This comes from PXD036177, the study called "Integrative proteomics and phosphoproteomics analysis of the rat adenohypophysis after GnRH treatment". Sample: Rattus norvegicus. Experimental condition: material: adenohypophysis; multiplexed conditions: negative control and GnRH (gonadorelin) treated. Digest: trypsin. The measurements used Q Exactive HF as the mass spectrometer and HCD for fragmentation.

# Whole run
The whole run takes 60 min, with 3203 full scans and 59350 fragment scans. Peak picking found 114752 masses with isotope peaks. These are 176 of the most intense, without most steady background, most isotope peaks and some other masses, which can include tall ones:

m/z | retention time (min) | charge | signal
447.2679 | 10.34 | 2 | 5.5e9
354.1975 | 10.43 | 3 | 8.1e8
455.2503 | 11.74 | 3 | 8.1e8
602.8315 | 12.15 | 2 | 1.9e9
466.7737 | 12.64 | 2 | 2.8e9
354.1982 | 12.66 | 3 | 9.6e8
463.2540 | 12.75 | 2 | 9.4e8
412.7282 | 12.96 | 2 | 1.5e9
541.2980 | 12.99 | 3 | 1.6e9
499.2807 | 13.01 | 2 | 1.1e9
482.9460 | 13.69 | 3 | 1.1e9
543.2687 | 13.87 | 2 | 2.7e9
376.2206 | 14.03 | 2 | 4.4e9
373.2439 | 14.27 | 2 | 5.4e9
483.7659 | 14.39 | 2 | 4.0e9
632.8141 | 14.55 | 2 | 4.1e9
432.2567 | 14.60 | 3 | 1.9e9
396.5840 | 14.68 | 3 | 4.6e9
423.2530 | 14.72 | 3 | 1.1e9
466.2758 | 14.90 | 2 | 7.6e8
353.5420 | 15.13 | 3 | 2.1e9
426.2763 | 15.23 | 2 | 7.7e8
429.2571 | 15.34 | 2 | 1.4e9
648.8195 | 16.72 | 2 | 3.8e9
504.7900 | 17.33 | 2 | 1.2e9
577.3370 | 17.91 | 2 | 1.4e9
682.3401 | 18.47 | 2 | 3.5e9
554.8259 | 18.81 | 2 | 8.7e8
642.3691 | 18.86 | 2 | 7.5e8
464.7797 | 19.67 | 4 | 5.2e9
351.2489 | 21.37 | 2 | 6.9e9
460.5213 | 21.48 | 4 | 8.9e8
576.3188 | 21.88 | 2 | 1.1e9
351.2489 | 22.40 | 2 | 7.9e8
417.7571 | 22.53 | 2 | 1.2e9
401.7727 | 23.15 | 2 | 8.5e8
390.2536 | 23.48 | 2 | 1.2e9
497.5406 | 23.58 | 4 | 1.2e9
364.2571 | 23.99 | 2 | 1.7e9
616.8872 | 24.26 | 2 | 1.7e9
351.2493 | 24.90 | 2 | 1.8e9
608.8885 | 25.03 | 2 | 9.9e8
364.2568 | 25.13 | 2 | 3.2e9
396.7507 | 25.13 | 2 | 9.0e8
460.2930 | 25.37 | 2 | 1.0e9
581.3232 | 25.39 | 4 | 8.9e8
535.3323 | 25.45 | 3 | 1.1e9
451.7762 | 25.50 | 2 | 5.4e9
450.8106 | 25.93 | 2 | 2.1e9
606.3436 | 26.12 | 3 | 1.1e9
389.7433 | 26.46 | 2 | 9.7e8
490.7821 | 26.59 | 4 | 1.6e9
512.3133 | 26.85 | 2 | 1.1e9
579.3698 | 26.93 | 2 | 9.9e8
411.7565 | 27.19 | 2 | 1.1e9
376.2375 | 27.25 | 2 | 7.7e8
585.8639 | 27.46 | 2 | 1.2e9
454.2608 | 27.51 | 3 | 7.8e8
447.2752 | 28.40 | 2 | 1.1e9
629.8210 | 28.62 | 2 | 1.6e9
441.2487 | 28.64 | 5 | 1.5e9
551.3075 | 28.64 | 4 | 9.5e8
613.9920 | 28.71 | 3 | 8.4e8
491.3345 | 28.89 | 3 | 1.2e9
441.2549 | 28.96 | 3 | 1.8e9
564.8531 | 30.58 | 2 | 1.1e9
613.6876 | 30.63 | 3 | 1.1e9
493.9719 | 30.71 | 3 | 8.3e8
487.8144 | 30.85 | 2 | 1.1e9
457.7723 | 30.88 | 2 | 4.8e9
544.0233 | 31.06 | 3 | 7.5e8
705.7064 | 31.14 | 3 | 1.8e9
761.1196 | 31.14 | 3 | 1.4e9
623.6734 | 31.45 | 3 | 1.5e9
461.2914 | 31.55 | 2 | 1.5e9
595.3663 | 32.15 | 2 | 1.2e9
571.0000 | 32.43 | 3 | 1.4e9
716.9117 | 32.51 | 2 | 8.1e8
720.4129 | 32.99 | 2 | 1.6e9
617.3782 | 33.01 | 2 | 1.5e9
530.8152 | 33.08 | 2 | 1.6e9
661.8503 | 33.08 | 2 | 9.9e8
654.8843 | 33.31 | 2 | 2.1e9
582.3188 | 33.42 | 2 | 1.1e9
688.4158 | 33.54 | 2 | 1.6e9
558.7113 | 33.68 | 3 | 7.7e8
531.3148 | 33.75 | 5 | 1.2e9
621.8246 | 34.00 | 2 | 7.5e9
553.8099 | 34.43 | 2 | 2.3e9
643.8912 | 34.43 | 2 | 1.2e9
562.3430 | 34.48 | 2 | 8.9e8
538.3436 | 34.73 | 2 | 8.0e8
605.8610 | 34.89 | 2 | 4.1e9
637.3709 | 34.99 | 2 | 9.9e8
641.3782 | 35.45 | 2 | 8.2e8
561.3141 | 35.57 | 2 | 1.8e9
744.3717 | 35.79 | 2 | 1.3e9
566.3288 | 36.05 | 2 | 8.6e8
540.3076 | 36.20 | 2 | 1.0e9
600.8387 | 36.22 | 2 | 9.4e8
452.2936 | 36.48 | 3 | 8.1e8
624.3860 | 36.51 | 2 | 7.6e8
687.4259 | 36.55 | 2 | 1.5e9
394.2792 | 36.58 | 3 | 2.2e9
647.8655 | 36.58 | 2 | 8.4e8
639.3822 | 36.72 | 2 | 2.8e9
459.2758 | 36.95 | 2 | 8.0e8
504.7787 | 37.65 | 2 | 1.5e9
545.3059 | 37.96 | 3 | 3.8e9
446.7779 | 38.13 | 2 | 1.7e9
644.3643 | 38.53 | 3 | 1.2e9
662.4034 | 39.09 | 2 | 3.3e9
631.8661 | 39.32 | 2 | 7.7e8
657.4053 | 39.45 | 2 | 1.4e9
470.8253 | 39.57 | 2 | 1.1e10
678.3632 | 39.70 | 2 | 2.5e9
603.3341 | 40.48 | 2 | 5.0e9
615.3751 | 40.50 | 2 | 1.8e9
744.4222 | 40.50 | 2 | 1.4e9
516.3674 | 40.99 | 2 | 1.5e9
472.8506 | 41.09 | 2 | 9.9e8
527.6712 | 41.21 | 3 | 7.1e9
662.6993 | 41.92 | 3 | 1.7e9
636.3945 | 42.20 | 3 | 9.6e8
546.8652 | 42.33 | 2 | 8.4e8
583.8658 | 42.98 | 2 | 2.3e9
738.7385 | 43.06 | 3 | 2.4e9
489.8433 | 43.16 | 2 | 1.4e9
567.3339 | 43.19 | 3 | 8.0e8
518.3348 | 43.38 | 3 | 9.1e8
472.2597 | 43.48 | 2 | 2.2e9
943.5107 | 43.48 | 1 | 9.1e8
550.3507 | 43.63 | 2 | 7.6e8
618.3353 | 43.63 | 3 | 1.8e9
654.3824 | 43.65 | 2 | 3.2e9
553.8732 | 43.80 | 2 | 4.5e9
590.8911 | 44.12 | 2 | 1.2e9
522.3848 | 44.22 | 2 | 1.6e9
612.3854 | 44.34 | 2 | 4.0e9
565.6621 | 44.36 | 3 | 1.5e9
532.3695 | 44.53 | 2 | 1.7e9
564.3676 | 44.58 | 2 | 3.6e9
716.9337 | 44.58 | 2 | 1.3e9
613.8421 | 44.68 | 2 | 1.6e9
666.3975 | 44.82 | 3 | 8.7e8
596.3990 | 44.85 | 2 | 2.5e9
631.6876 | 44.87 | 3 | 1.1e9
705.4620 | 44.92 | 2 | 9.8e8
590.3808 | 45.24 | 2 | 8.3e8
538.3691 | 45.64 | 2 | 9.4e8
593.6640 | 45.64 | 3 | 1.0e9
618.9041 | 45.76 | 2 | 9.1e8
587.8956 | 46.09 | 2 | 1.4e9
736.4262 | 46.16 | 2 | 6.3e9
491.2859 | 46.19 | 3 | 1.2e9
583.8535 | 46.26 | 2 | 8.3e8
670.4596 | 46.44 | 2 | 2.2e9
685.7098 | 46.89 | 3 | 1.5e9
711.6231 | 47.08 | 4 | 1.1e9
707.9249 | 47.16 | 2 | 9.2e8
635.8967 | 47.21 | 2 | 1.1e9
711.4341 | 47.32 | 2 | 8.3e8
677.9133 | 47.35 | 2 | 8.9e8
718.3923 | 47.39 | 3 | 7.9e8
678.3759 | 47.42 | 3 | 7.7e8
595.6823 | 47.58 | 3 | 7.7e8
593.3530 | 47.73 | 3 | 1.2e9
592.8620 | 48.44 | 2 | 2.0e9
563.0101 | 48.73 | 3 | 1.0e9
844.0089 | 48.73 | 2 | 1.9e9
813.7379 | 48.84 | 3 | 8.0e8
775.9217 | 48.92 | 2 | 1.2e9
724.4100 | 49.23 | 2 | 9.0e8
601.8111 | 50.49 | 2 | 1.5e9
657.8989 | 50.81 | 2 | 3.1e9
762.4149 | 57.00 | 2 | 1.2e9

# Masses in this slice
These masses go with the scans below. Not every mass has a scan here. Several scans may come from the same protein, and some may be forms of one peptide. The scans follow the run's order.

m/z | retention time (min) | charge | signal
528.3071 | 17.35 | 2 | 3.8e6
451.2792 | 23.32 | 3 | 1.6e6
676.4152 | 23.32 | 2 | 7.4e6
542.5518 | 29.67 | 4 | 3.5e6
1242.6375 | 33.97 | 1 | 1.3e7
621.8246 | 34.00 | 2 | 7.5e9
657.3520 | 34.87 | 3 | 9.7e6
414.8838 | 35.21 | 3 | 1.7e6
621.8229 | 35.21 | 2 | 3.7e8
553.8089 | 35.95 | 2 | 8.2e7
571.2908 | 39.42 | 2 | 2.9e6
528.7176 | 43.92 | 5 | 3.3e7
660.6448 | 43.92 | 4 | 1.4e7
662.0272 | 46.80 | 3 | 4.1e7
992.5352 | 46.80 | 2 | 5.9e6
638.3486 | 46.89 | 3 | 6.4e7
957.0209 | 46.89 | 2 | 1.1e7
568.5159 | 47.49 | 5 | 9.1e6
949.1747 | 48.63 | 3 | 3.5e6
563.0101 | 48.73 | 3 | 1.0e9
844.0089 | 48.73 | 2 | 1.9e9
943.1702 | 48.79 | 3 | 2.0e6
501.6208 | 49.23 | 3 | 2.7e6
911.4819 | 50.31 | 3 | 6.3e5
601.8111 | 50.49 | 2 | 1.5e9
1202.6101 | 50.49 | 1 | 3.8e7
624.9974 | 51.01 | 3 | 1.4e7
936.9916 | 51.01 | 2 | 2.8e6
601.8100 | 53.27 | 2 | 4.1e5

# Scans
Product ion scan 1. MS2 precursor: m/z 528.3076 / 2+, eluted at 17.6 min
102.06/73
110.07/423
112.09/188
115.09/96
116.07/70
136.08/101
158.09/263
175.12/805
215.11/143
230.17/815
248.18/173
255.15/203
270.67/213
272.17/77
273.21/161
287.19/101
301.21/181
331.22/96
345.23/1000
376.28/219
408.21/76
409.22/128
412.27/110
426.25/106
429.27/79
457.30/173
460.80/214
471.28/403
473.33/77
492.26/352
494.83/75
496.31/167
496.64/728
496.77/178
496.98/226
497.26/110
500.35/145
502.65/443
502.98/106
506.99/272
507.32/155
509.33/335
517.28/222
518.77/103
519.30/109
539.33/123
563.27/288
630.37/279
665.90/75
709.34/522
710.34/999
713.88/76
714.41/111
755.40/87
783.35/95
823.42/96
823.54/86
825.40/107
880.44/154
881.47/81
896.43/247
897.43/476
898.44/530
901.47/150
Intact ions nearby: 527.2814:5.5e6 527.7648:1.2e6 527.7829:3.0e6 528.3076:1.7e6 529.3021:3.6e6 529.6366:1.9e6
Fragment assignments: 175.12 y1 +R, 426.25 y4 +PPG, 539.33 y5 +L, 301.21 b1 +[TMT6plex]-A, 517.28 b3 +SE, 630.37 b4 +L, 158.09 y1-NH3, 215.11 y2-NH3, 409.22 y4-NH3, 273.21 a1, 519.30 parent-H2O²⁺, 102.06 imm E, 112.09 imm R-NH3, 230.17 tag ion
Ranking:
1. [TMT6plex]-ASELPPGR - 95%
Source protein: Histone-lysine N-methyltransferase 2D (Kmt2d, A0A0G2JVD6)

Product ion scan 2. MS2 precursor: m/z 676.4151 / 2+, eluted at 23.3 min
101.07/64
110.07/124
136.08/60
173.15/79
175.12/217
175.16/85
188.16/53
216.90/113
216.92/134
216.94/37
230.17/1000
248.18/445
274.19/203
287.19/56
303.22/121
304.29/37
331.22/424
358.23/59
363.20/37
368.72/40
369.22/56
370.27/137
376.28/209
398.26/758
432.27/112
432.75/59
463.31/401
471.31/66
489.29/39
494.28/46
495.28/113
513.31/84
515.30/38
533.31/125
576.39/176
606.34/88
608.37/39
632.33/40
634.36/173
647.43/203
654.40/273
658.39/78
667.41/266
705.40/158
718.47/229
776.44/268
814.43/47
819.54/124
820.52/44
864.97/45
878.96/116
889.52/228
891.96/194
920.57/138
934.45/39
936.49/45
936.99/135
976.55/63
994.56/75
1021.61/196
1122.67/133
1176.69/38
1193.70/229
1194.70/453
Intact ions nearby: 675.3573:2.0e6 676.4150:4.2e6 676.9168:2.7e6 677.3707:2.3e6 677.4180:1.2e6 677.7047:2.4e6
Fragment assignments: 376.28 y1 +K[TMT6plex], 463.31 y2 +S, 576.39 y3 +I, 647.43 y4 +A, 718.47 y5 +A, 920.57 y7 +TT, 1021.61 y8 +T, 331.22 b1 +[TMT6plex]-T, 432.27 b2 +T, 533.31 b3 +T, 634.36 b4 +T, 705.40 b5 +A, 776.44 b6 +A, 889.52 b7 +I, 976.55 b8 +S, 515.30 b3-H2O, 303.22 a1, 667.41 parent-H2O²⁺, 230.17 tag ion
Ranking:
1. [TMT6plex]-TTTTAAISK[TMT6plex] - 99%
Source protein: Diphosphomevalonate decarboxylase (Mvd, Q62967)

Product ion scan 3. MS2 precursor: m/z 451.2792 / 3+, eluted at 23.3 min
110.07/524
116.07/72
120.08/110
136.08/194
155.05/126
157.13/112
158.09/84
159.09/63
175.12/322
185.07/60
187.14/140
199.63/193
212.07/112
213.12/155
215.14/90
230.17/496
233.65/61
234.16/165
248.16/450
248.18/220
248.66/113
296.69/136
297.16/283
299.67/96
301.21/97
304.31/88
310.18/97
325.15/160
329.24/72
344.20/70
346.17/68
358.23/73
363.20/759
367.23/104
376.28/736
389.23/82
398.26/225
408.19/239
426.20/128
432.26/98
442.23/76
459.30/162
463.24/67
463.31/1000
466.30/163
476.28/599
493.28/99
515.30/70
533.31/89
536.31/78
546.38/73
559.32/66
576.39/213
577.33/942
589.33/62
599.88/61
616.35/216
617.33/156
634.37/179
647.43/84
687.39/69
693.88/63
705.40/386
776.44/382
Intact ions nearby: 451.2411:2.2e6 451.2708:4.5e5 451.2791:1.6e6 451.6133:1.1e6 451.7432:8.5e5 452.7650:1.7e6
Same neutral mass as scan 2, in a different charge state and at about the same time. Recurring here: scan 2's b3, b4, b5, b6, y1, y2, y3 and y4.
Fragment assignments: 376.28 y1 +K[TMT6plex], 463.31 y2 +S, 576.39 y3 +I, 647.43 y4 +A, 432.26 b2 +[TMT6plex]-TT, 533.31 b3 +T, 634.37 b4 +T, 705.40 b5 +A, 776.44 b6 +A, 515.30 b3-H2O, 616.35 b4-H2O, 687.39 b5-H2O, 230.17 tag ion
Ranking:
1. [TMT6plex]-TTTTAAISK[TMT6plex] - 99%
Source protein: Diphosphomevalonate decarboxylase (Mvd, Q62967)

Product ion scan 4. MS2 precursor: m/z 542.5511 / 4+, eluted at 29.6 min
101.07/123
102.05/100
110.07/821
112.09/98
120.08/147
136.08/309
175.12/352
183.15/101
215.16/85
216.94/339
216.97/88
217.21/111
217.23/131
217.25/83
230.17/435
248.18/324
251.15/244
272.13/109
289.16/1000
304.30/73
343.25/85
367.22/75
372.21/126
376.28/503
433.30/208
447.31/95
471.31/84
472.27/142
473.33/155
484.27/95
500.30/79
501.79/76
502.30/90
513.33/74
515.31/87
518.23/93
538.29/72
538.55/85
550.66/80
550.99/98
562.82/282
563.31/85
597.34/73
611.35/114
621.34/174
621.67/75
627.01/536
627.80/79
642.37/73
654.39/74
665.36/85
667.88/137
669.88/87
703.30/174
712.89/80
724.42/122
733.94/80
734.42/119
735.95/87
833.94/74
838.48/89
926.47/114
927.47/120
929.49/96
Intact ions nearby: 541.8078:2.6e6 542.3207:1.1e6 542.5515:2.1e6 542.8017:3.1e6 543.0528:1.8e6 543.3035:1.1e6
Fragment assignments: 175.12 y1 +R, 289.16 y2 +N, 518.23 y4 +ND, 703.30 y6 +GQ, 929.49 y8 +IL, 712.89 y12²⁺, 833.94 y14²⁺ +LE, 251.15 b2²⁺ +[TMT6plex]-RD, 372.21 b4²⁺ +LE, 550.66 b12³⁺, 627.01 b14³⁺ +ND, 272.13 y2-NH3, 484.27 b2-NH3, 597.34 b3-NH3, 562.82 b7-NH3²⁺, 611.35 b8-NH3²⁺, 667.88 b9-NH3²⁺, 724.42 b10-NH3²⁺, 538.29 parent-NH3⁴⁺, 101.07 imm Q, 102.05 imm E, 112.09 imm R-NH3, 230.17 tag ion, 538.55 parent-NH3⁴⁺+i, 550.99 b12³⁺+i
Ranking:
1. [TMT6plex]-RDLEIERPILGQNDNR - 90%
Source protein: Protein NDRG3 (Ndrg3, Q6AYR2)

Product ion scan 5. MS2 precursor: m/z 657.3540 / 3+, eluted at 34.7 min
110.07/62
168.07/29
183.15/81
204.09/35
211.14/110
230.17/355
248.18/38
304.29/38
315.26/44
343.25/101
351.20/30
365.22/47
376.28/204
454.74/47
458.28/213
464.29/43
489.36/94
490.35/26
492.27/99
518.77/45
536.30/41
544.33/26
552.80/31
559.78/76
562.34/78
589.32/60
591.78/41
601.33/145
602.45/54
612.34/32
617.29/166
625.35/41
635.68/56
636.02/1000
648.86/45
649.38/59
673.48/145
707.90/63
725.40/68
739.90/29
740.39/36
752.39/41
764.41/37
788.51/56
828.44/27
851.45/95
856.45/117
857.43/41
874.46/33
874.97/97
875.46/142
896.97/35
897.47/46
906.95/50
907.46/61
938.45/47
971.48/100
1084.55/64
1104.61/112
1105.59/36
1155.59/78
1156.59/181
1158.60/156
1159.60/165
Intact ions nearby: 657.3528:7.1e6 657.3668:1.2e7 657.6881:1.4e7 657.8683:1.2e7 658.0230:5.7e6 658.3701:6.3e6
Fragment assignments: 376.28 y1 +K[TMT6plex], 489.36 y2 +L, 602.45 y3 +L, 673.48 y4 +A, 788.51 y5 +D, 739.90 y11²⁺, 492.27 b2 +[TMT6plex]-FD, 591.78 b8²⁺, 707.90 y11-CH4SO²⁺, 636.02 parent-CH4SO³⁺, 230.17 tag ion, 740.39 y11²⁺+i
Ranking:
1. [TMT6plex]-FDANM[Oxidation]RSDDALLK[TMT6plex] - 90%
Source protein: Somatotropin (Gh1, P01244)
Likely co-fragmented peptide: [TMT6plex]-LDMYGEK[TMT6plex], charge 2, m/z 657.37; its peaks: 458.28 b2, 562.34 y3, 589.32 b3, 725.40 y4, 752.39 b4, 938.45 b6, 971.48 y6

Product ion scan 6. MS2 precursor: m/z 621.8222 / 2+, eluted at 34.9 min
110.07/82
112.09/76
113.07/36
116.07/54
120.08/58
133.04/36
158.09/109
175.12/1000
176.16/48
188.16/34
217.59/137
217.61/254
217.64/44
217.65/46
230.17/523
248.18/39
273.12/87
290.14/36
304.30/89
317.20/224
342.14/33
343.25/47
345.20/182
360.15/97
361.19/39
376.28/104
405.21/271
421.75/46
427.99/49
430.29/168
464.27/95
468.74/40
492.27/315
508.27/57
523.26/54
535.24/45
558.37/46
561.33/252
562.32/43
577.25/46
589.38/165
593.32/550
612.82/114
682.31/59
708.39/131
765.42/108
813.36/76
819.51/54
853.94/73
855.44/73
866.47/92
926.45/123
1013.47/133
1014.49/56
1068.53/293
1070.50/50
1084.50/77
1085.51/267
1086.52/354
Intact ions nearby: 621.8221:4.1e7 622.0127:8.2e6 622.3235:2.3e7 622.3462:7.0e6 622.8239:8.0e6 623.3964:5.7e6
Fragment assignments: 175.12 y1 +R, 290.14 y2 +D, 535.24 y5 +GTS, 682.31 y6 +F, 813.36 y7 +M, 926.45 y8 +L, 317.20 b1 +[TMT6plex]-S, 430.29 b2 +L, 561.33 b3 +M, 708.39 b4 +F, 765.42 b5 +G, 866.47 b6 +T, 1068.53 b8 +SD, 158.09 y1-NH3, 273.12 y2-NH3, 360.15 y3-NH3, 612.82 parent-H2O²⁺, 112.09 imm R-NH3, 120.08 imm F, 230.17 tag ion
Ranking:
1. [TMT6plex]-SLMFGTSDR - 99%
Source protein: Somatotropin (Gh1, P01244)

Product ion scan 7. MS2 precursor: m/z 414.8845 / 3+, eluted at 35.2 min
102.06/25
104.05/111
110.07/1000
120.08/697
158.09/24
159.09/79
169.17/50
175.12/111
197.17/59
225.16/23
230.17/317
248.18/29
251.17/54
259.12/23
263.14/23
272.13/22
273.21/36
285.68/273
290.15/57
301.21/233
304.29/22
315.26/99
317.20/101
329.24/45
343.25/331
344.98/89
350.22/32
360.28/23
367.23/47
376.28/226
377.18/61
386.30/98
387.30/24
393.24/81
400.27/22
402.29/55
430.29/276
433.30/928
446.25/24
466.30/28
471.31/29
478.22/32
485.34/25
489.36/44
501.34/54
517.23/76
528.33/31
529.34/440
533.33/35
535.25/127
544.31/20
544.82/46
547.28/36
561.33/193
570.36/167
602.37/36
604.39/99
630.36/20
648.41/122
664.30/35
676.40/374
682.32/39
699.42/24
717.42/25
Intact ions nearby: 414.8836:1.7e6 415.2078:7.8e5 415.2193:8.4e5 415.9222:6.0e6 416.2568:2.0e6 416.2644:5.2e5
The same neutral mass as scan 6, in a different charge state and at about the same time. Shared peaks include that scan's b1, b2, b3, y1, y2, y5 and y6.
Fragment assignments: 175.12 y1 +R, 290.15 y2 +D, 377.18 y3 +S, 478.22 y4 +T, 535.25 y5 +G, 682.32 y6 +F, 317.20 b1 +[TMT6plex]-S, 430.29 b2 +L, 561.33 b3 +M, 158.09 y1-NH3, 272.13 y2-H2O, 517.23 y5-H2O, 259.12 y5-H2O²⁺, 664.30 y6-H2O, 402.29 a2, 533.33 a3, 104.05 imm M, 120.08 imm F, 230.17 tag ion
Ranking:
1. [TMT6plex]-SLMFGTSDR - 99%
Source protein: Somatotropin (Gh1, P01244)

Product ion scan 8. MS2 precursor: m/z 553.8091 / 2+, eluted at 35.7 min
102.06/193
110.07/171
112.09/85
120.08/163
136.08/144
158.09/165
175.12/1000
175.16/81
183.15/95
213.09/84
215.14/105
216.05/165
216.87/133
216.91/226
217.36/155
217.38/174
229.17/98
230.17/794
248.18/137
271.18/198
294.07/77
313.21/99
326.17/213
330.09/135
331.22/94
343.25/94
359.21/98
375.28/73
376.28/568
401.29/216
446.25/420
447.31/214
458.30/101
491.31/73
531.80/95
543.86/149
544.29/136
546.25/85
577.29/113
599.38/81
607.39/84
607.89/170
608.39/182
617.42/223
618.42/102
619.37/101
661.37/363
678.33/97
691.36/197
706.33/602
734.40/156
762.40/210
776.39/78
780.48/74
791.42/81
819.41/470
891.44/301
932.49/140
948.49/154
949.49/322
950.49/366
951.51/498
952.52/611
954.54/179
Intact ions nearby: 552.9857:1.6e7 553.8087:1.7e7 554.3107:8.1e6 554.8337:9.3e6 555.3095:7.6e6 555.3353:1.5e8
Fragment assignments: 175.12 y1 +R, 401.29 y3 +LL, 661.37 y5 +ME, 331.22 b1 +[TMT6plex]-T, 446.25 b2 +D, 577.29 b3 +M, 706.33 b4 +E, 819.41 b5 +L, 932.49 b6 +L, 158.09 y1-NH3, 271.18 y2-NH3, 678.33 a4, 791.42 a5, 102.06 imm E, 112.09 imm R-NH3, 230.17 tag ion
Ranking:
1. [TMT6plex]-TDMELLR - 99%
Source protein: Somatotropin (Gh1, P01244)

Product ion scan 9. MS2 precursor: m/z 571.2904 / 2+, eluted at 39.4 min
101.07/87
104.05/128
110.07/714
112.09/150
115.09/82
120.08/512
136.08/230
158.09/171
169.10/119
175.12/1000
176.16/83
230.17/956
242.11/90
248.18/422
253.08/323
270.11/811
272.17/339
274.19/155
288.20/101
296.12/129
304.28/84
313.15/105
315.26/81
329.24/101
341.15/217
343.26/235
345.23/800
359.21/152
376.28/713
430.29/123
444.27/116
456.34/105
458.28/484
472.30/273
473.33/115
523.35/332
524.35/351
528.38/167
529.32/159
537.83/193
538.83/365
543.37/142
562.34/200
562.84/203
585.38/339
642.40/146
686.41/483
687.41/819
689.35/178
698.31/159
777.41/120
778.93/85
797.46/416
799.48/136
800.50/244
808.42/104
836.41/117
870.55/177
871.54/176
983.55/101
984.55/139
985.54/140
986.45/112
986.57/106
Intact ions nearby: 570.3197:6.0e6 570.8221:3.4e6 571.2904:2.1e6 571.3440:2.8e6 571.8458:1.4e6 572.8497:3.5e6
Fragment assignments: 175.12 y1 +R, 698.31 y5, 329.24 b1 +[TMT6plex]-V, 444.27 b2 +D, 689.35 b4 +MN, 836.41 b5 +F, 158.09 y1-NH3, 341.15 y5-NH3²⁺, 104.05 imm M, 112.09 imm R-NH3, 120.08 imm F, 230.17 tag ion
Ranking:
1. [TMT6plex]-VDMNFMR - 98%
Source protein: Sodium bicarbonate cotransporter 3 (Slc4a7, Q9R1N3)

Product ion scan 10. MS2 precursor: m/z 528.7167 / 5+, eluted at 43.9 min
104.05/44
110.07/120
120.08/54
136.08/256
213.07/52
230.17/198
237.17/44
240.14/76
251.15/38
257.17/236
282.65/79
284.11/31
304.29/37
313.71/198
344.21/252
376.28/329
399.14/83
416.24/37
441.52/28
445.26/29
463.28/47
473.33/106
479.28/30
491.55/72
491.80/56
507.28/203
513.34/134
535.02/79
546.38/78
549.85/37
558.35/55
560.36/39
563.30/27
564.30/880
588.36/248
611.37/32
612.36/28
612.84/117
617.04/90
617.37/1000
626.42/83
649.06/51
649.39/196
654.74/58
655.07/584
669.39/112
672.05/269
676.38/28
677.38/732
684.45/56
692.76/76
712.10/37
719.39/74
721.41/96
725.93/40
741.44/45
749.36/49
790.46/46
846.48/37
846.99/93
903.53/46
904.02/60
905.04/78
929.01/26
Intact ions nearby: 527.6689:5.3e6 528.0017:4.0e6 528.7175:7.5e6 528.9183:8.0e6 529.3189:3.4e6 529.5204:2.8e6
Fragment assignments: 376.28 y1 +K[TMT6plex], 513.34 y2 +H, 257.17 y2²⁺, 626.42 y3 +L, 313.71 y3²⁺, 549.85 y5²⁺ +K[TMT6plex]D, 535.02 y7³⁺ +FK[TMT6plex], 588.36 y8³⁺ +C[Carbamidomethyl], 617.37 y9³⁺ +S, 655.07 y10³⁺ +L, 692.76 y11³⁺ +L, 344.21 b1 +[TMT6plex]-N, 507.28 b2 +Y, 564.30 b3 +G, 677.38 b4 +L, 790.46 b5 +L, 672.05 b11³⁺, 479.28 a2, 649.39 a4, 251.15 internal-LH, 110.07 imm H, 120.08 imm F, 136.08 imm Y, 230.17 tag ion
Ranking:
1. [TMT6plex]-NYGLLSC[Carbamidomethyl]FK[TMT6plex]K[TMT6plex]DLHK[TMT6plex] - 99%
Source protein: Somatotropin (Gh1, P01244)

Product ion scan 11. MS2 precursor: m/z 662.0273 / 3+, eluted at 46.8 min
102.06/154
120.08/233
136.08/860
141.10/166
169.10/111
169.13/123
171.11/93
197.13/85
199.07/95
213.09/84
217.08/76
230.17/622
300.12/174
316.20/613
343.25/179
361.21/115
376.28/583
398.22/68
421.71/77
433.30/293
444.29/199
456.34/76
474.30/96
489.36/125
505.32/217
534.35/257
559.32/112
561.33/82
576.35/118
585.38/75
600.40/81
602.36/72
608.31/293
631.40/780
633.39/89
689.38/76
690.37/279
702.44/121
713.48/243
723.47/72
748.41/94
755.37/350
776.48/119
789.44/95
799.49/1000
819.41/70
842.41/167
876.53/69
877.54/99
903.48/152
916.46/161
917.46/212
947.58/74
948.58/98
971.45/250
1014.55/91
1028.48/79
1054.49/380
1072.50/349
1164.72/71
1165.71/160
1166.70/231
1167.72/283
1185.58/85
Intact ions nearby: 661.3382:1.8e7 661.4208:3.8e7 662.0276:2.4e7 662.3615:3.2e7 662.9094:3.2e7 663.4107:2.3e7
Fragment assignments: 376.28 y1 +K[TMT6plex], 433.30 y2 +G, 534.35 y3 +T, 631.40 y4 +P, 316.20 y4²⁺, 702.44 y5 +A, 799.49 y6 +P, 608.31 b3 +[TMT6plex]-AFC[Carbamidomethyl], 755.37 b4 +F, 842.41 b5 +S, 971.45 b6 +E, 1072.50 b7 +T, 1185.58 b8 +I, 1054.49 b7-H2O, 141.10 internal-PA-CO, 169.10 internal-PA, 199.07 internal-SE-H2O, 217.08 internal-SE, 102.06 imm E, 120.08 imm F, 230.17 tag ion
Ranking:
1. [TMT6plex]-AFC[Carbamidomethyl]FSETIPAPTGK[TMT6plex] - 99%
Source protein: Somatotropin (Gh1, P01244)

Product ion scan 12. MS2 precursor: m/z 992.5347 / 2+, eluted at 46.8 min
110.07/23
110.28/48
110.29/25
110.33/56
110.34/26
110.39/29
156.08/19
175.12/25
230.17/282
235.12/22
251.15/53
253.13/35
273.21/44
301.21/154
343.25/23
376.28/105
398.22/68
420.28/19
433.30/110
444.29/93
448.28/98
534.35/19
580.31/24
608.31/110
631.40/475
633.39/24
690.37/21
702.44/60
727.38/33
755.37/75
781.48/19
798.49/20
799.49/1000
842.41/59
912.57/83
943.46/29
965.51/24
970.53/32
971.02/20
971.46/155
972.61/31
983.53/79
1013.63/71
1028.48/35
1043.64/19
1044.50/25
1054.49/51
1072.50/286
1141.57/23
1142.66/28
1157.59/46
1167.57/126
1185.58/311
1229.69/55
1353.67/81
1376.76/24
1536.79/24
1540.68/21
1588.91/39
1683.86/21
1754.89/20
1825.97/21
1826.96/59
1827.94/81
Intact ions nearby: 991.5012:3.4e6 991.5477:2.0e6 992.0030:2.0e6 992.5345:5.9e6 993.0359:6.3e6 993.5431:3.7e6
The same neutral mass as scan 11, at another charge and at about the same time. Shared peaks include that scan's b7, b8, y1, y2, y3, y4, y5 and y6.
Fragment assignments: 376.28 y1 +K[TMT6plex], 433.30 y2 +G, 534.35 y3 +T, 631.40 y4 +P, 702.44 y5 +A, 799.49 y6 +P, 912.57 y7 +I, 1013.63 y8 +T, 1142.66 y9 +E, 1229.69 y10 +S, 1376.76 y11 +F, 1536.79 y12 +C[Carbamidomethyl], 1683.86 y13 +F, 301.21 b1 +[TMT6plex]-A, 448.28 b2 +F, 608.31 b3 +C[Carbamidomethyl], 755.37 b4 +F, 842.41 b5 +S, 971.46 b6 +E, 1072.50 b7 +T, 1185.58 b8 +I, 1353.67 b10 +PA, 781.48 y6-H2O, 1054.49 b7-H2O, 1167.57 b8-H2O, 273.21 a1, 420.28 a2, 580.31 a3, 727.38 a4, 943.46 a6, 1044.50 a7, 1157.59 a8, 983.53 parent-H2O²⁺, 230.17 tag ion
Ranking:
1. [TMT6plex]-AFC[Carbamidomethyl]FSETIPAPTGK[TMT6plex] - 99%
Source protein: Somatotropin (Gh1, P01244)

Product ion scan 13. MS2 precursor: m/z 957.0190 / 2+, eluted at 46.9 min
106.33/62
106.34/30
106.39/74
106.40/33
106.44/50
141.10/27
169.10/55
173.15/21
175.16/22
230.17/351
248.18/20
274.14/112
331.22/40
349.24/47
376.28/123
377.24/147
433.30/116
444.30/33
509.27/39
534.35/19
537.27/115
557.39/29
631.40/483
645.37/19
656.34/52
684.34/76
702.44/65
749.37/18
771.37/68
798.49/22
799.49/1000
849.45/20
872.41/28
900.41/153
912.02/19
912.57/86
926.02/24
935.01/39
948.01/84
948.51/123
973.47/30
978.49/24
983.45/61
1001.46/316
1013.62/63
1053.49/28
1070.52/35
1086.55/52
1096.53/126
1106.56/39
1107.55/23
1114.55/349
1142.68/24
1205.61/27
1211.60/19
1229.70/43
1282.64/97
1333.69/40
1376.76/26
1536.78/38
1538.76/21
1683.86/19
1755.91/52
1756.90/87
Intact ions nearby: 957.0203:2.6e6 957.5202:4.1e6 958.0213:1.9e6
Relative to scan 12, this peptide measures about 71.03 Da lighter. Shared peaks include that scan's y4, y5, y6, y7, y8, y10, y11 and y12. Shifted by that mass: that scan's b2 to 377.24 (b1 here), b3 to 537.27 (b2 here), b4 to 684.34 (b3 here), b5 to 771.37 (b4 here), b6 to 900.41 (b5 here).
Fragment assignments: 376.28 y1 +K[TMT6plex], 433.30 y2 +G, 534.35 y3 +T, 631.40 y4 +P, 702.44 y5 +A, 799.49 y6 +P, 912.57 y7 +I, 1013.62 y8 +T, 1229.70 y10 +SE, 1376.76 y11 +F, 1536.78 y12 +C[Carbamidomethyl], 377.24 b1 +[TMT6plex]-F, 537.27 b2 +C[Carbamidomethyl], 684.34 b3 +F, 771.37 b4 +S, 900.41 b5 +E, 1001.46 b6 +T, 1114.55 b7 +I, 1211.60 b8 +P, 1282.64 b9 +A, 983.45 b6-H2O, 1096.53 b7-H2O, 349.24 a1, 509.27 a2, 656.34 a3, 872.41 a5, 973.47 a6, 1086.55 a7, 948.01 parent-H2O²⁺, 948.51 parent-NH3²⁺, 141.10 internal-PA-CO, 169.10 internal-PA, 230.17 tag ion
Ranking:
1. [TMT6plex]-FC[Carbamidomethyl]FSETIPAPTGK[TMT6plex] - 99%
Source protein: Somatotropin (Gh1, P01244)

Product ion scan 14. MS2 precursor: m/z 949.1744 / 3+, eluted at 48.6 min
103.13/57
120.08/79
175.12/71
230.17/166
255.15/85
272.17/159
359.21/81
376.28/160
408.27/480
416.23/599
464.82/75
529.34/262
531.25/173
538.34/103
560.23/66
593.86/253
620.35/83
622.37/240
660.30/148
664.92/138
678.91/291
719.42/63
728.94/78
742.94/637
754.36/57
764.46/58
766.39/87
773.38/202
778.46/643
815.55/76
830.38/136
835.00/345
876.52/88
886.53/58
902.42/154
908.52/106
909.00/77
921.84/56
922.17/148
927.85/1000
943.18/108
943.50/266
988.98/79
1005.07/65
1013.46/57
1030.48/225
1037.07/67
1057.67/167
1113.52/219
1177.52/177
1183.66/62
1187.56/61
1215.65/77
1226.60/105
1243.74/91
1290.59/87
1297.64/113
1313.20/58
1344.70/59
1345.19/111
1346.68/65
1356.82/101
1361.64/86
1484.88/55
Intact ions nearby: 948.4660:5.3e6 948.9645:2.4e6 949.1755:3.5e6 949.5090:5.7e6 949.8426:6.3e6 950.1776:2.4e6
Fragment assignments: 175.12 y1 +R, 272.17 y2 +P, 359.21 y3 +S, 416.23 y4 +G, 531.25 y5 +D, 660.30 y6 +E, 773.38 y7 +L, 902.42 y8 +E, 1030.48 y9 +Q, 1177.52 y10 +M[Oxidation], 1290.59 y11 +L, 1361.64 y12 +A, 815.55 b3 +[TMT6plex]-LK[TMT6plex]D, 408.27 b3²⁺, 464.82 b4²⁺ +L, 1057.67 b5 +E, 529.34 b5²⁺, 593.86 b6²⁺ +E, 1243.74 b7 +G, 622.37 b7²⁺, 1356.82 b8 +I, 678.91 b8²⁺, 1484.88 b9 +Q, 742.94 b9²⁺, 778.46 b10²⁺ +A, 835.00 b11²⁺ +L, 908.52 b12²⁺ +M[Oxidation], 1037.07 b14²⁺ +QE, 1215.65 b17²⁺ +LED, 255.15 y2-NH3, 1013.46 y9-NH3, 1113.52 y10-CH4SO, 1226.60 y11-CH4SO, 1297.64 y12-CH4SO, 927.85 parent-CH4SO³⁺, 943.18 parent-H2O³⁺, 943.50 parent-NH3³⁺, 230.17 tag ion
Ranking:
1. [TMT6plex]-LK[TMT6plex]DLEEGIQALM[Oxidation]QELEDGSPR - 99%
Source protein: Somatotropin (Gh1, P01244)

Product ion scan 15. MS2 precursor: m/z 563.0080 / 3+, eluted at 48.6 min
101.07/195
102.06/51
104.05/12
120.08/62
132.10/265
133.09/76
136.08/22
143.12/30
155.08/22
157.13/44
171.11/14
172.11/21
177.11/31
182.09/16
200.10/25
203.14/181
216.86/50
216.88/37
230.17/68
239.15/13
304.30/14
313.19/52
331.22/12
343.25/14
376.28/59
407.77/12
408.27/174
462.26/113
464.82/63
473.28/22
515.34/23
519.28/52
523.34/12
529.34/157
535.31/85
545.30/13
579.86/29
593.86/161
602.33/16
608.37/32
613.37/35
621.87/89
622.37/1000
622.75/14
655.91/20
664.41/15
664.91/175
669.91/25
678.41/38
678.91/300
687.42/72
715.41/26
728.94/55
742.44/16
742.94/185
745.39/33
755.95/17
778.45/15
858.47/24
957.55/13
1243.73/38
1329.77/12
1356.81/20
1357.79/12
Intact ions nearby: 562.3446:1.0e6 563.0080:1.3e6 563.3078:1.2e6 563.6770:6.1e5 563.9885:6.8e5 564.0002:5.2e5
Against scan 14, this peptide measures about 1158.50 Da lighter. Recurring here: scan 14's b5²⁺, b6²⁺, b7, b7²⁺, b8, b8²⁺, b9²⁺ and b10²⁺. Shifted by that mass: scan 14's y12 to 203.14 (y2 here).
Fragment assignments: 132.10 y1 +L, 203.14 y2 +A, 343.25 b1 +[TMT6plex]-L, 408.27 b3²⁺ +K[TMT6plex]D, 464.82 b4²⁺ +L, 529.34 b5²⁺ +E, 593.86 b6²⁺ +E, 1243.73 b7 +G, 622.37 b7²⁺, 1356.81 b8 +I, 678.91 b8²⁺, 742.94 b9²⁺ +Q, 778.45 b10²⁺ +A, 313.19 y3-H2O, 613.37 b7-H2O²⁺, 669.91 b8-H2O²⁺, 143.12 internal-GI-CO, 171.11 internal-GI, 172.11 internal-QA-CO, 200.10 internal-QA, 101.07 imm Q, 102.06 imm E, 230.17 tag ion
Ranking:
1. [TMT6plex]-LK[TMT6plex]DLEEGIQAL - 99%
Source protein: Somatotropin (Gh1, P01244)

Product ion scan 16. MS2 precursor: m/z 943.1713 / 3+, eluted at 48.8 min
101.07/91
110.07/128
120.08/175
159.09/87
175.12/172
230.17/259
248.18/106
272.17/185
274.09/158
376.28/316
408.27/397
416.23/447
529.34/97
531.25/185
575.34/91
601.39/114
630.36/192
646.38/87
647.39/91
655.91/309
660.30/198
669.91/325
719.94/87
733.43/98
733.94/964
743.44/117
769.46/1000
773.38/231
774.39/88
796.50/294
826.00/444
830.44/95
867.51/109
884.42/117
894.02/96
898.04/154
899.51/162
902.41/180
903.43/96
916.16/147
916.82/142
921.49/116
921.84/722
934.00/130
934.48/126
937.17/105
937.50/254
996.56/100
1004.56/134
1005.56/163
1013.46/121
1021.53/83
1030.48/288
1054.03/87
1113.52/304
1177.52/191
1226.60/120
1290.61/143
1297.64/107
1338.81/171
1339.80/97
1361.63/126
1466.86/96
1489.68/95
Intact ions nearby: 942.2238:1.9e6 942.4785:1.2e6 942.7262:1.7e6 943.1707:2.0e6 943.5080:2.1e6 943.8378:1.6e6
Compared with scan 14, the neutral mass is about 18.01 Da lighter. Shared peaks include scan 14's y4, y5, y6, y7, y9, y10, y11 and y12. Shifted by that mass, divided by the ion's charge: that scan's b8 to 1338.81, b8²⁺ to 669.91, b9 to 1466.86, b9²⁺ to 733.94, b10²⁺ to 769.46.
Fragment assignments: 175.12 y1 +R, 272.17 y2 +P, 416.23 y4 +GS, 531.25 y5 +D, 660.30 y6 +E, 773.38 y7 +L, 1030.48 y9 +QE, 1177.52 y10 +M[Oxidation], 1290.61 y11 +L, 1361.63 y12 +A, 408.27 b3²⁺ +[TMT6plex]-LK[TMT6plex]D, 529.34 b5²⁺ +LE, 1338.81 b8 +E[Dehydrated]GI, 669.91 b8²⁺, 1466.86 b9 +Q, 733.94 b9²⁺, 769.46 b10²⁺ +A, 826.00 b11²⁺ +L, 899.51 b12²⁺ +M[Oxidation], 884.42 y8-H2O, 1013.46 y9-NH3, 1113.52 y10-CH4SO, 1226.60 y11-CH4SO, 1297.64 y12-CH4SO, 921.84 parent-CH4SO³⁺, 937.17 parent-H2O³⁺, 937.50 parent-NH3³⁺, 101.07 imm Q, 230.17 tag ion
Ranking:
1. [TMT6plex]-LK[TMT6plex]DLEE[Dehydrated]GIQALM[Oxidation]QELEDGSPR - 80%
2. [TMT6plex]-LK[TMT6plex]DLE[Dehydrated]EGIQALM[Oxidation]QELEDGSPR - 5%
These differ only in where the modification sits.
Source protein: Somatotropin (Gh1, P01244)

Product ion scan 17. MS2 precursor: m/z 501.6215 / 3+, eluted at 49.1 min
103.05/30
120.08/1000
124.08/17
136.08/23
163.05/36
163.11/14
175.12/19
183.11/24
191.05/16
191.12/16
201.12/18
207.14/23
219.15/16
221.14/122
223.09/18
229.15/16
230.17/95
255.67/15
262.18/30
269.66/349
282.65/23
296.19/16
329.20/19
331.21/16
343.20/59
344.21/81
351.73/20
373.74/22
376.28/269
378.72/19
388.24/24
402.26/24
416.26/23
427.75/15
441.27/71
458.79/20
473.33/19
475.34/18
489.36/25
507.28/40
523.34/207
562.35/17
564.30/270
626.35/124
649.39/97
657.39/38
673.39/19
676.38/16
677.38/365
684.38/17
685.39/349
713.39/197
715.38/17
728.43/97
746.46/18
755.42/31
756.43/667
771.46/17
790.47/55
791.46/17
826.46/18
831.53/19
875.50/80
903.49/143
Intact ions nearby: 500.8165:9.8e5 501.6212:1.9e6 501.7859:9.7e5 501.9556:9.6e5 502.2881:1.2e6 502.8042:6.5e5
Against scan 10, the neutral mass is about 1136.70 Da lighter. The peaks in common include scan 10's b1, b2, b3, b4, b5 and y1.
Fragment assignments: 376.28 y1 +K[TMT6plex], 523.34 y2 +F, 262.18 y2²⁺, 626.35 y3 +C, 713.39 y4 +S, 344.21 b1 +[TMT6plex]-N, 507.28 b2 +Y, 564.30 b3 +G, 677.38 b4 +L, 790.47 b5 +L, 649.39 a4, 163.05 internal-SC-CO, 183.11 internal-LS-H2O, 191.05 internal-SC, 201.12 internal-LS, 120.08 imm F, 136.08 imm Y, 230.17 tag ion
Ranking:
1. [TMT6plex]-NYGLLSCFK[TMT6plex] - 99%
Source protein: Somatotropin (Gh1, P01244)

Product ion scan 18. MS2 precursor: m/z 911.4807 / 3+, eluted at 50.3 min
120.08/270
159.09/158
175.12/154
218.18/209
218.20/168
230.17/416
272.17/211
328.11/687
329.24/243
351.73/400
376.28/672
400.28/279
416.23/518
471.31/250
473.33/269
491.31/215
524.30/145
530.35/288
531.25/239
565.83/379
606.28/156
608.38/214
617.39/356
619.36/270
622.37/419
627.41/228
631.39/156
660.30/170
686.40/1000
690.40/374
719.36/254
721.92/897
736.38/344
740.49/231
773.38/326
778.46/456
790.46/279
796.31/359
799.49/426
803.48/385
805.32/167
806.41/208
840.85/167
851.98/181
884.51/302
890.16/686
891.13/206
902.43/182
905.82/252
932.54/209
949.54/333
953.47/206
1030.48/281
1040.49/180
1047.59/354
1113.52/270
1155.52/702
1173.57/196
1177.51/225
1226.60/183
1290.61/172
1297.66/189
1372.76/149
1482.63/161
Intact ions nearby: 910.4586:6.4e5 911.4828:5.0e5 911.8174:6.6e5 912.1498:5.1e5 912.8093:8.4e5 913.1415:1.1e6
Against scan 14, this peptide measures about 113.08 Da lighter. The peaks in common include scan 14's y4, y5, y6, y7, y8, y9, y10 and y11. Shifted by that mass, divided by the ion's charge: that scan's b3²⁺ to 351.73 (b2²⁺ here), b7²⁺ to 565.83 (b6²⁺ here), b8²⁺ to 622.37 (b7²⁺ here), b9²⁺ to 686.40 (b8²⁺ here), b10²⁺ to 721.92 (b9²⁺ here).
Fragment assignments: 175.12 y1 +R, 272.17 y2 +P, 416.23 y4 +GS, 531.25 y5 +D, 660.30 y6 +E, 773.38 y7 +L, 902.43 y8 +E, 1030.48 y9 +Q, 1177.51 y10 +M[Oxidation], 1290.61 y11 +L, 351.73 b2²⁺ +[TMT6plex]-K[TMT6plex]D, 565.83 b6²⁺, 622.37 b7²⁺ +I, 686.40 b8²⁺ +Q, 721.92 b9²⁺ +A, 778.46 b10²⁺ +L, 851.98 b11²⁺ +M[Oxidation], 1113.52 y10-CH4SO, 1226.60 y11-CH4SO, 905.82 parent-NH3³⁺, 230.17 tag ion
Ranking:
1. [TMT6plex]-K[TMT6plex]DLEEGIQALM[Oxidation]QELEDGSPR - 99%
Source protein: Somatotropin (Gh1, P01244)

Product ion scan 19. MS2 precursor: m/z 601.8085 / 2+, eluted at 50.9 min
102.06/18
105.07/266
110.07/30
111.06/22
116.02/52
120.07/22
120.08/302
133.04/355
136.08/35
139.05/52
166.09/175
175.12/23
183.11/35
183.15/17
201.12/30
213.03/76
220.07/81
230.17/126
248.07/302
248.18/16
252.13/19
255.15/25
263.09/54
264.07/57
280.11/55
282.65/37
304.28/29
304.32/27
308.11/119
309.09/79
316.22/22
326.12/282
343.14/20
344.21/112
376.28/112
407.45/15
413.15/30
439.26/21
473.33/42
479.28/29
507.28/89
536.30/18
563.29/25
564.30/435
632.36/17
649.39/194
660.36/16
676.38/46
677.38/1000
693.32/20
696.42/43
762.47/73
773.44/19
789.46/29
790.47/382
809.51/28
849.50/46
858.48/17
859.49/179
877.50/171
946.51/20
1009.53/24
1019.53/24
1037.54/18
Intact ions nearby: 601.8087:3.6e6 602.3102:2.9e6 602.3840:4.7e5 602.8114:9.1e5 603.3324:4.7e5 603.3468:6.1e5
Against scan 17, the neutral mass is about 300.24 Da lighter. Shared peaks include scan 17's b1, b2, b3, b4 and b5. Moved by the same mass: scan 17's y3 to 326.12 (y2 here), y4 to 413.15 (y3 here).
Fragment assignments: 166.09 y1 +F, 326.12 y2 +C[Carbamidomethyl], 413.15 y3 +S, 344.21 b1 +[TMT6plex]-N, 507.28 b2 +Y, 564.30 b3 +G, 677.38 b4 +L, 790.47 b5 +L, 877.50 b6 +S, 1037.54 b7 +C[Carbamidomethyl], 308.11 y2-H2O, 660.36 b4-NH3, 773.44 b5-NH3, 859.49 b6-H2O, 1019.53 b7-H2O, 316.22 a1, 479.28 a2, 536.30 a3, 649.39 a4, 762.47 a5, 849.50 a6, 1009.53 a7, 183.11 internal-LS-H2O, 201.12 internal-LS, 220.07 internal-SC[Carbamidomethyl]-CO, 248.07 internal-SC[Carbamidomethyl], 120.08 imm F, 133.04 imm C(cam), 136.08 imm Y, 230.17 tag ion
Ranking:
1. [TMT6plex]-NYGLLSC[Carbamidomethyl]F - 99%
Source protein: Somatotropin (Gh1, P01244)

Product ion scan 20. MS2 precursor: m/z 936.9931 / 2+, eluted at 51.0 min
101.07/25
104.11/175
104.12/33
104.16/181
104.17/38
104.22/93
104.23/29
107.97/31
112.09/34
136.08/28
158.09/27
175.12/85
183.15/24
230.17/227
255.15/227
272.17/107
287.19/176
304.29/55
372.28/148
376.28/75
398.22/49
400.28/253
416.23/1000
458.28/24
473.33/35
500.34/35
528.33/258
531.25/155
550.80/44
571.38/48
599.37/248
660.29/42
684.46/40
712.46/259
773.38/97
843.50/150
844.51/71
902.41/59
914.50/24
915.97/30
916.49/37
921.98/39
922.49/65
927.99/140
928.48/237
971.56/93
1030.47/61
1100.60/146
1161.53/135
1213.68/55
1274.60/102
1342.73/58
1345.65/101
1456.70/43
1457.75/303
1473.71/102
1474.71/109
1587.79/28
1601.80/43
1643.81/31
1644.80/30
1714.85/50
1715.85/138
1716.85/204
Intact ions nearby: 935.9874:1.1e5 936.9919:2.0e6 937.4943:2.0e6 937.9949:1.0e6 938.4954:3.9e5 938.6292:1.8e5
Against scan 18, the neutral mass is about 859.45 Da lighter. Shared peaks include that scan's y1, y2, y4, y5, y6, y7, y8 and y9.
Fragment assignments: 175.12 y1 +R, 272.17 y2 +P, 416.23 y4 +GS, 531.25 y5 +D, 660.29 y6 +E, 773.38 y7 +L, 902.41 y8 +E, 1030.47 y9 +Q, 1161.53 y10 +M, 1274.60 y11 +L, 1345.65 y12 +A, 1473.71 y13 +Q, 287.19 b1 +[TMT6plex]-G, 400.28 b2 +I, 528.33 b3 +Q, 599.37 b4 +A, 712.46 b5 +L, 843.50 b6 +M, 971.56 b7 +Q, 1100.60 b8 +E, 1213.68 b9 +L, 1342.73 b10 +E, 1457.75 b11 +D, 1601.80 b13 +GS, 158.09 y1-NH3, 255.15 y2-NH3, 398.22 y4-H2O, 372.28 a2, 500.34 a3, 571.38 a4, 684.46 a5, 927.99 parent-H2O²⁺, 928.48 parent-NH3²⁺, 101.07 imm Q, 112.09 imm R-NH3, 230.17 tag ion, 1474.71 y13+i
Ranking:
1. [TMT6plex]-GIQALMQELEDGSPR - 99%
Source protein: Somatotropin (Gh1, P01244)

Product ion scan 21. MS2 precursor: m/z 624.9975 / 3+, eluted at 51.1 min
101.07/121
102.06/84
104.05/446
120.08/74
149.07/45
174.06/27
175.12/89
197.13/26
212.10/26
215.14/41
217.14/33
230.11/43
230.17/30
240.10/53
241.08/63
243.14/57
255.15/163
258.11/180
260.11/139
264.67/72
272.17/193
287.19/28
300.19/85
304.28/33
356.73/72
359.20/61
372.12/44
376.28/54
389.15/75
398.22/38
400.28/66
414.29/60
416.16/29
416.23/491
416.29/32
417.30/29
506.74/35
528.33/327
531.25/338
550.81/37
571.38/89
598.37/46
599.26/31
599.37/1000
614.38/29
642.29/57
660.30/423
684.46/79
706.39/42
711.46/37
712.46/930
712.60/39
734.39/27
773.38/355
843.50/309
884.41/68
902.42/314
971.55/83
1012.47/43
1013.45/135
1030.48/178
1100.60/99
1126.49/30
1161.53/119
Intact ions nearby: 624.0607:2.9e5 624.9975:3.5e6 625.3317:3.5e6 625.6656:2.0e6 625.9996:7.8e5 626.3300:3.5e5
The same neutral mass as scan 20, in a different charge state and at about the same time. Shared peaks include scan 20's y2, y4, y5, y6, y7, y8, y9 and y10.
Fragment assignments: 175.12 y1 +R, 272.17 y2 +P, 359.20 y3 +S, 416.23 y4 +G, 531.25 y5 +D, 660.30 y6 +E, 773.38 y7 +L, 902.42 y8 +E, 1030.48 y9 +Q, 1161.53 y10 +M, 287.19 b1 +[TMT6plex]-G, 400.28 b2 +I, 528.33 b3 +Q, 599.37 b4 +A, 712.46 b5 +L, 843.50 b6 +M, 971.55 b7 +Q, 1100.60 b8 +E, 255.15 y2-NH3, 398.22 y4-H2O, 642.29 y6-H2O, 884.41 y8-H2O, 1012.47 y9-H2O, 1013.45 y9-NH3, 506.74 y9-H2O²⁺, 571.38 a4, 684.46 a5, 215.14 internal-EL-CO, 230.11 internal-QE-CO, 240.10 internal-QE-H2O, 243.14 internal-EL, 258.11 internal-QE, 260.11 internal-MQ, 389.15 internal-MQE, 101.07 imm Q, 102.06 imm E, 104.05 imm M, 230.17 tag ion
Ranking:
1. [TMT6plex]-GIQALMQELEDGSPR - 99%
Source protein: Somatotropin (Gh1, P01244)

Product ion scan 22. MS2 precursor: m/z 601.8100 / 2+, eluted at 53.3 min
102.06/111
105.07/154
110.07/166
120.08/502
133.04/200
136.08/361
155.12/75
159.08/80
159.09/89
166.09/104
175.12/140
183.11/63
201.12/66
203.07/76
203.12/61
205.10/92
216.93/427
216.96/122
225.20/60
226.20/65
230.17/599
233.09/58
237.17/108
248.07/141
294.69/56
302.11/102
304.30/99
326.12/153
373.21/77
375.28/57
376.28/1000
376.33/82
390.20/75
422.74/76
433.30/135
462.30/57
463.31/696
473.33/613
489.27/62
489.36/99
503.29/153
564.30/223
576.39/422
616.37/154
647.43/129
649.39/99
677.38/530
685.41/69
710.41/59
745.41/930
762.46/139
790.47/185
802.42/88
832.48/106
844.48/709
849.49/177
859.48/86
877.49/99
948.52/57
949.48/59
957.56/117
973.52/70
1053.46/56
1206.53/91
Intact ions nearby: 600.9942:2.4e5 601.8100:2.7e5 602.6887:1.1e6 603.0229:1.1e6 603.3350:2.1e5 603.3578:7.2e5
Same precursor as scan 19, but 2 min later. Shared peaks include scan 19's b3, b4, b5, b6, y1 and y2.
Fragment assignments: 166.09 y1 +F, 326.12 y2 +C[Carbamidomethyl], 564.30 b3 +[TMT6plex]-NYG, 677.38 b4 +L, 790.47 b5 +L, 877.49 b6 +S, 489.27 b2-H2O, 859.48 b6-H2O, 649.39 a4, 120.08 imm F, 133.04 imm C(cam), 136.08 imm Y, 230.17 tag ion
Ranking:
1. [TMT6plex]-NYGLLSC[Carbamidomethyl]F - 70%
Source protein: Somatotropin (Gh1, P01244), if the peptide is right

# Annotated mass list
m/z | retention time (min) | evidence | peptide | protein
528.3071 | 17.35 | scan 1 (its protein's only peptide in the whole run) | [TMT6plex]-ASELPPGR | Kmt2d (rests on one peptide)
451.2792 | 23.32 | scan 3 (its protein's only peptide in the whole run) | [TMT6plex]-TTTTAAISK[TMT6plex] | Mvd (rests on one peptide)
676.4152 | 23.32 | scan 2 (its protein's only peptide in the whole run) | [TMT6plex]-TTTTAAISK[TMT6plex] | Mvd (rests on one peptide)
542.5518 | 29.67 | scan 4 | [TMT6plex]-RDLEIERPILGQNDNR | Ndrg3
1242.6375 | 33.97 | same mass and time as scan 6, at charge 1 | [TMT6plex]-SLMFGTSDR | Gh1
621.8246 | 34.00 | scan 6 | [TMT6plex]-SLMFGTSDR | Gh1
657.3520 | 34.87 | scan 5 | [TMT6plex]-FDANM[Oxidation]RSDDALLK[TMT6plex] | Gh1
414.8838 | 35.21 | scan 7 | [TMT6plex]-SLMFGTSDR | Gh1
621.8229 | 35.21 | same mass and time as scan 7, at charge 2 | [TMT6plex]-SLMFGTSDR | Gh1
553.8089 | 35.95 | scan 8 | [TMT6plex]-TDMELLR | Gh1
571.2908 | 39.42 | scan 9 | [TMT6plex]-VDMNFMR | Slc4a7
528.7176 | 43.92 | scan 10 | [TMT6plex]-NYGLLSC[Carbamidomethyl]FK[TMT6plex]K[TMT6plex]DLHK[TMT6plex] | Gh1
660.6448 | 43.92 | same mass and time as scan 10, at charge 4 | [TMT6plex]-NYGLLSC[Carbamidomethyl]FK[TMT6plex]K[TMT6plex]DLHK[TMT6plex] | Gh1
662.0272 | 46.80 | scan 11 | [TMT6plex]-AFC[Carbamidomethyl]FSETIPAPTGK[TMT6plex] | Gh1
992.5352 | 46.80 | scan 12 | [TMT6plex]-AFC[Carbamidomethyl]FSETIPAPTGK[TMT6plex] | Gh1
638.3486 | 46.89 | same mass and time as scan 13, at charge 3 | [TMT6plex]-FC[Carbamidomethyl]FSETIPAPTGK[TMT6plex] | Gh1
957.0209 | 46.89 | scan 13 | [TMT6plex]-FC[Carbamidomethyl]FSETIPAPTGK[TMT6plex] | Gh1
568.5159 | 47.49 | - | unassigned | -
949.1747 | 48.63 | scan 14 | [TMT6plex]-LK[TMT6plex]DLEEGIQALM[Oxidation]QELEDGSPR | Gh1
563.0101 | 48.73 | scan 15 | [TMT6plex]-LK[TMT6plex]DLEEGIQAL | Gh1
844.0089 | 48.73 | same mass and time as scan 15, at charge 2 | [TMT6plex]-LK[TMT6plex]DLEEGIQAL | Gh1
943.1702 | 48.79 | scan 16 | [TMT6plex]-LK[TMT6plex]DLEE[Dehydrated]GIQALM[Oxidation]QELEDGSPR (site uncertain) | Gh1
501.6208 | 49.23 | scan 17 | [TMT6plex]-NYGLLSCFK[TMT6plex] | Gh1
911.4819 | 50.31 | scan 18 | [TMT6plex]-K[TMT6plex]DLEEGIQALM[Oxidation]QELEDGSPR | Gh1
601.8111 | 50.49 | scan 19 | [TMT6plex]-NYGLLSC[Carbamidomethyl]F | Gh1
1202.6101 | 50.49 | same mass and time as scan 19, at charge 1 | [TMT6plex]-NYGLLSC[Carbamidomethyl]F | Gh1
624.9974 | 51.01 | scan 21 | [TMT6plex]-GIQALMQELEDGSPR | Gh1
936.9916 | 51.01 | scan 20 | [TMT6plex]-GIQALMQELEDGSPR | Gh1
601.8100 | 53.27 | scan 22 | [TMT6plex]-NYGLLSC[Carbamidomethyl]F (uncertain) | Gh1, if the peptide is right

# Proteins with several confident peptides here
- Scans 5, 6, 7, 8, 10, 11, 12, 13, 14, 15, 16, 17, 18, 19, 20 and 21: 12 peptides of Somatotropin (Gh1, P01244). These scans cover residues 76-89, 96-102, 125-133, 138-158 and 170-196 of its 216 residues. Scan 22 may belong here too.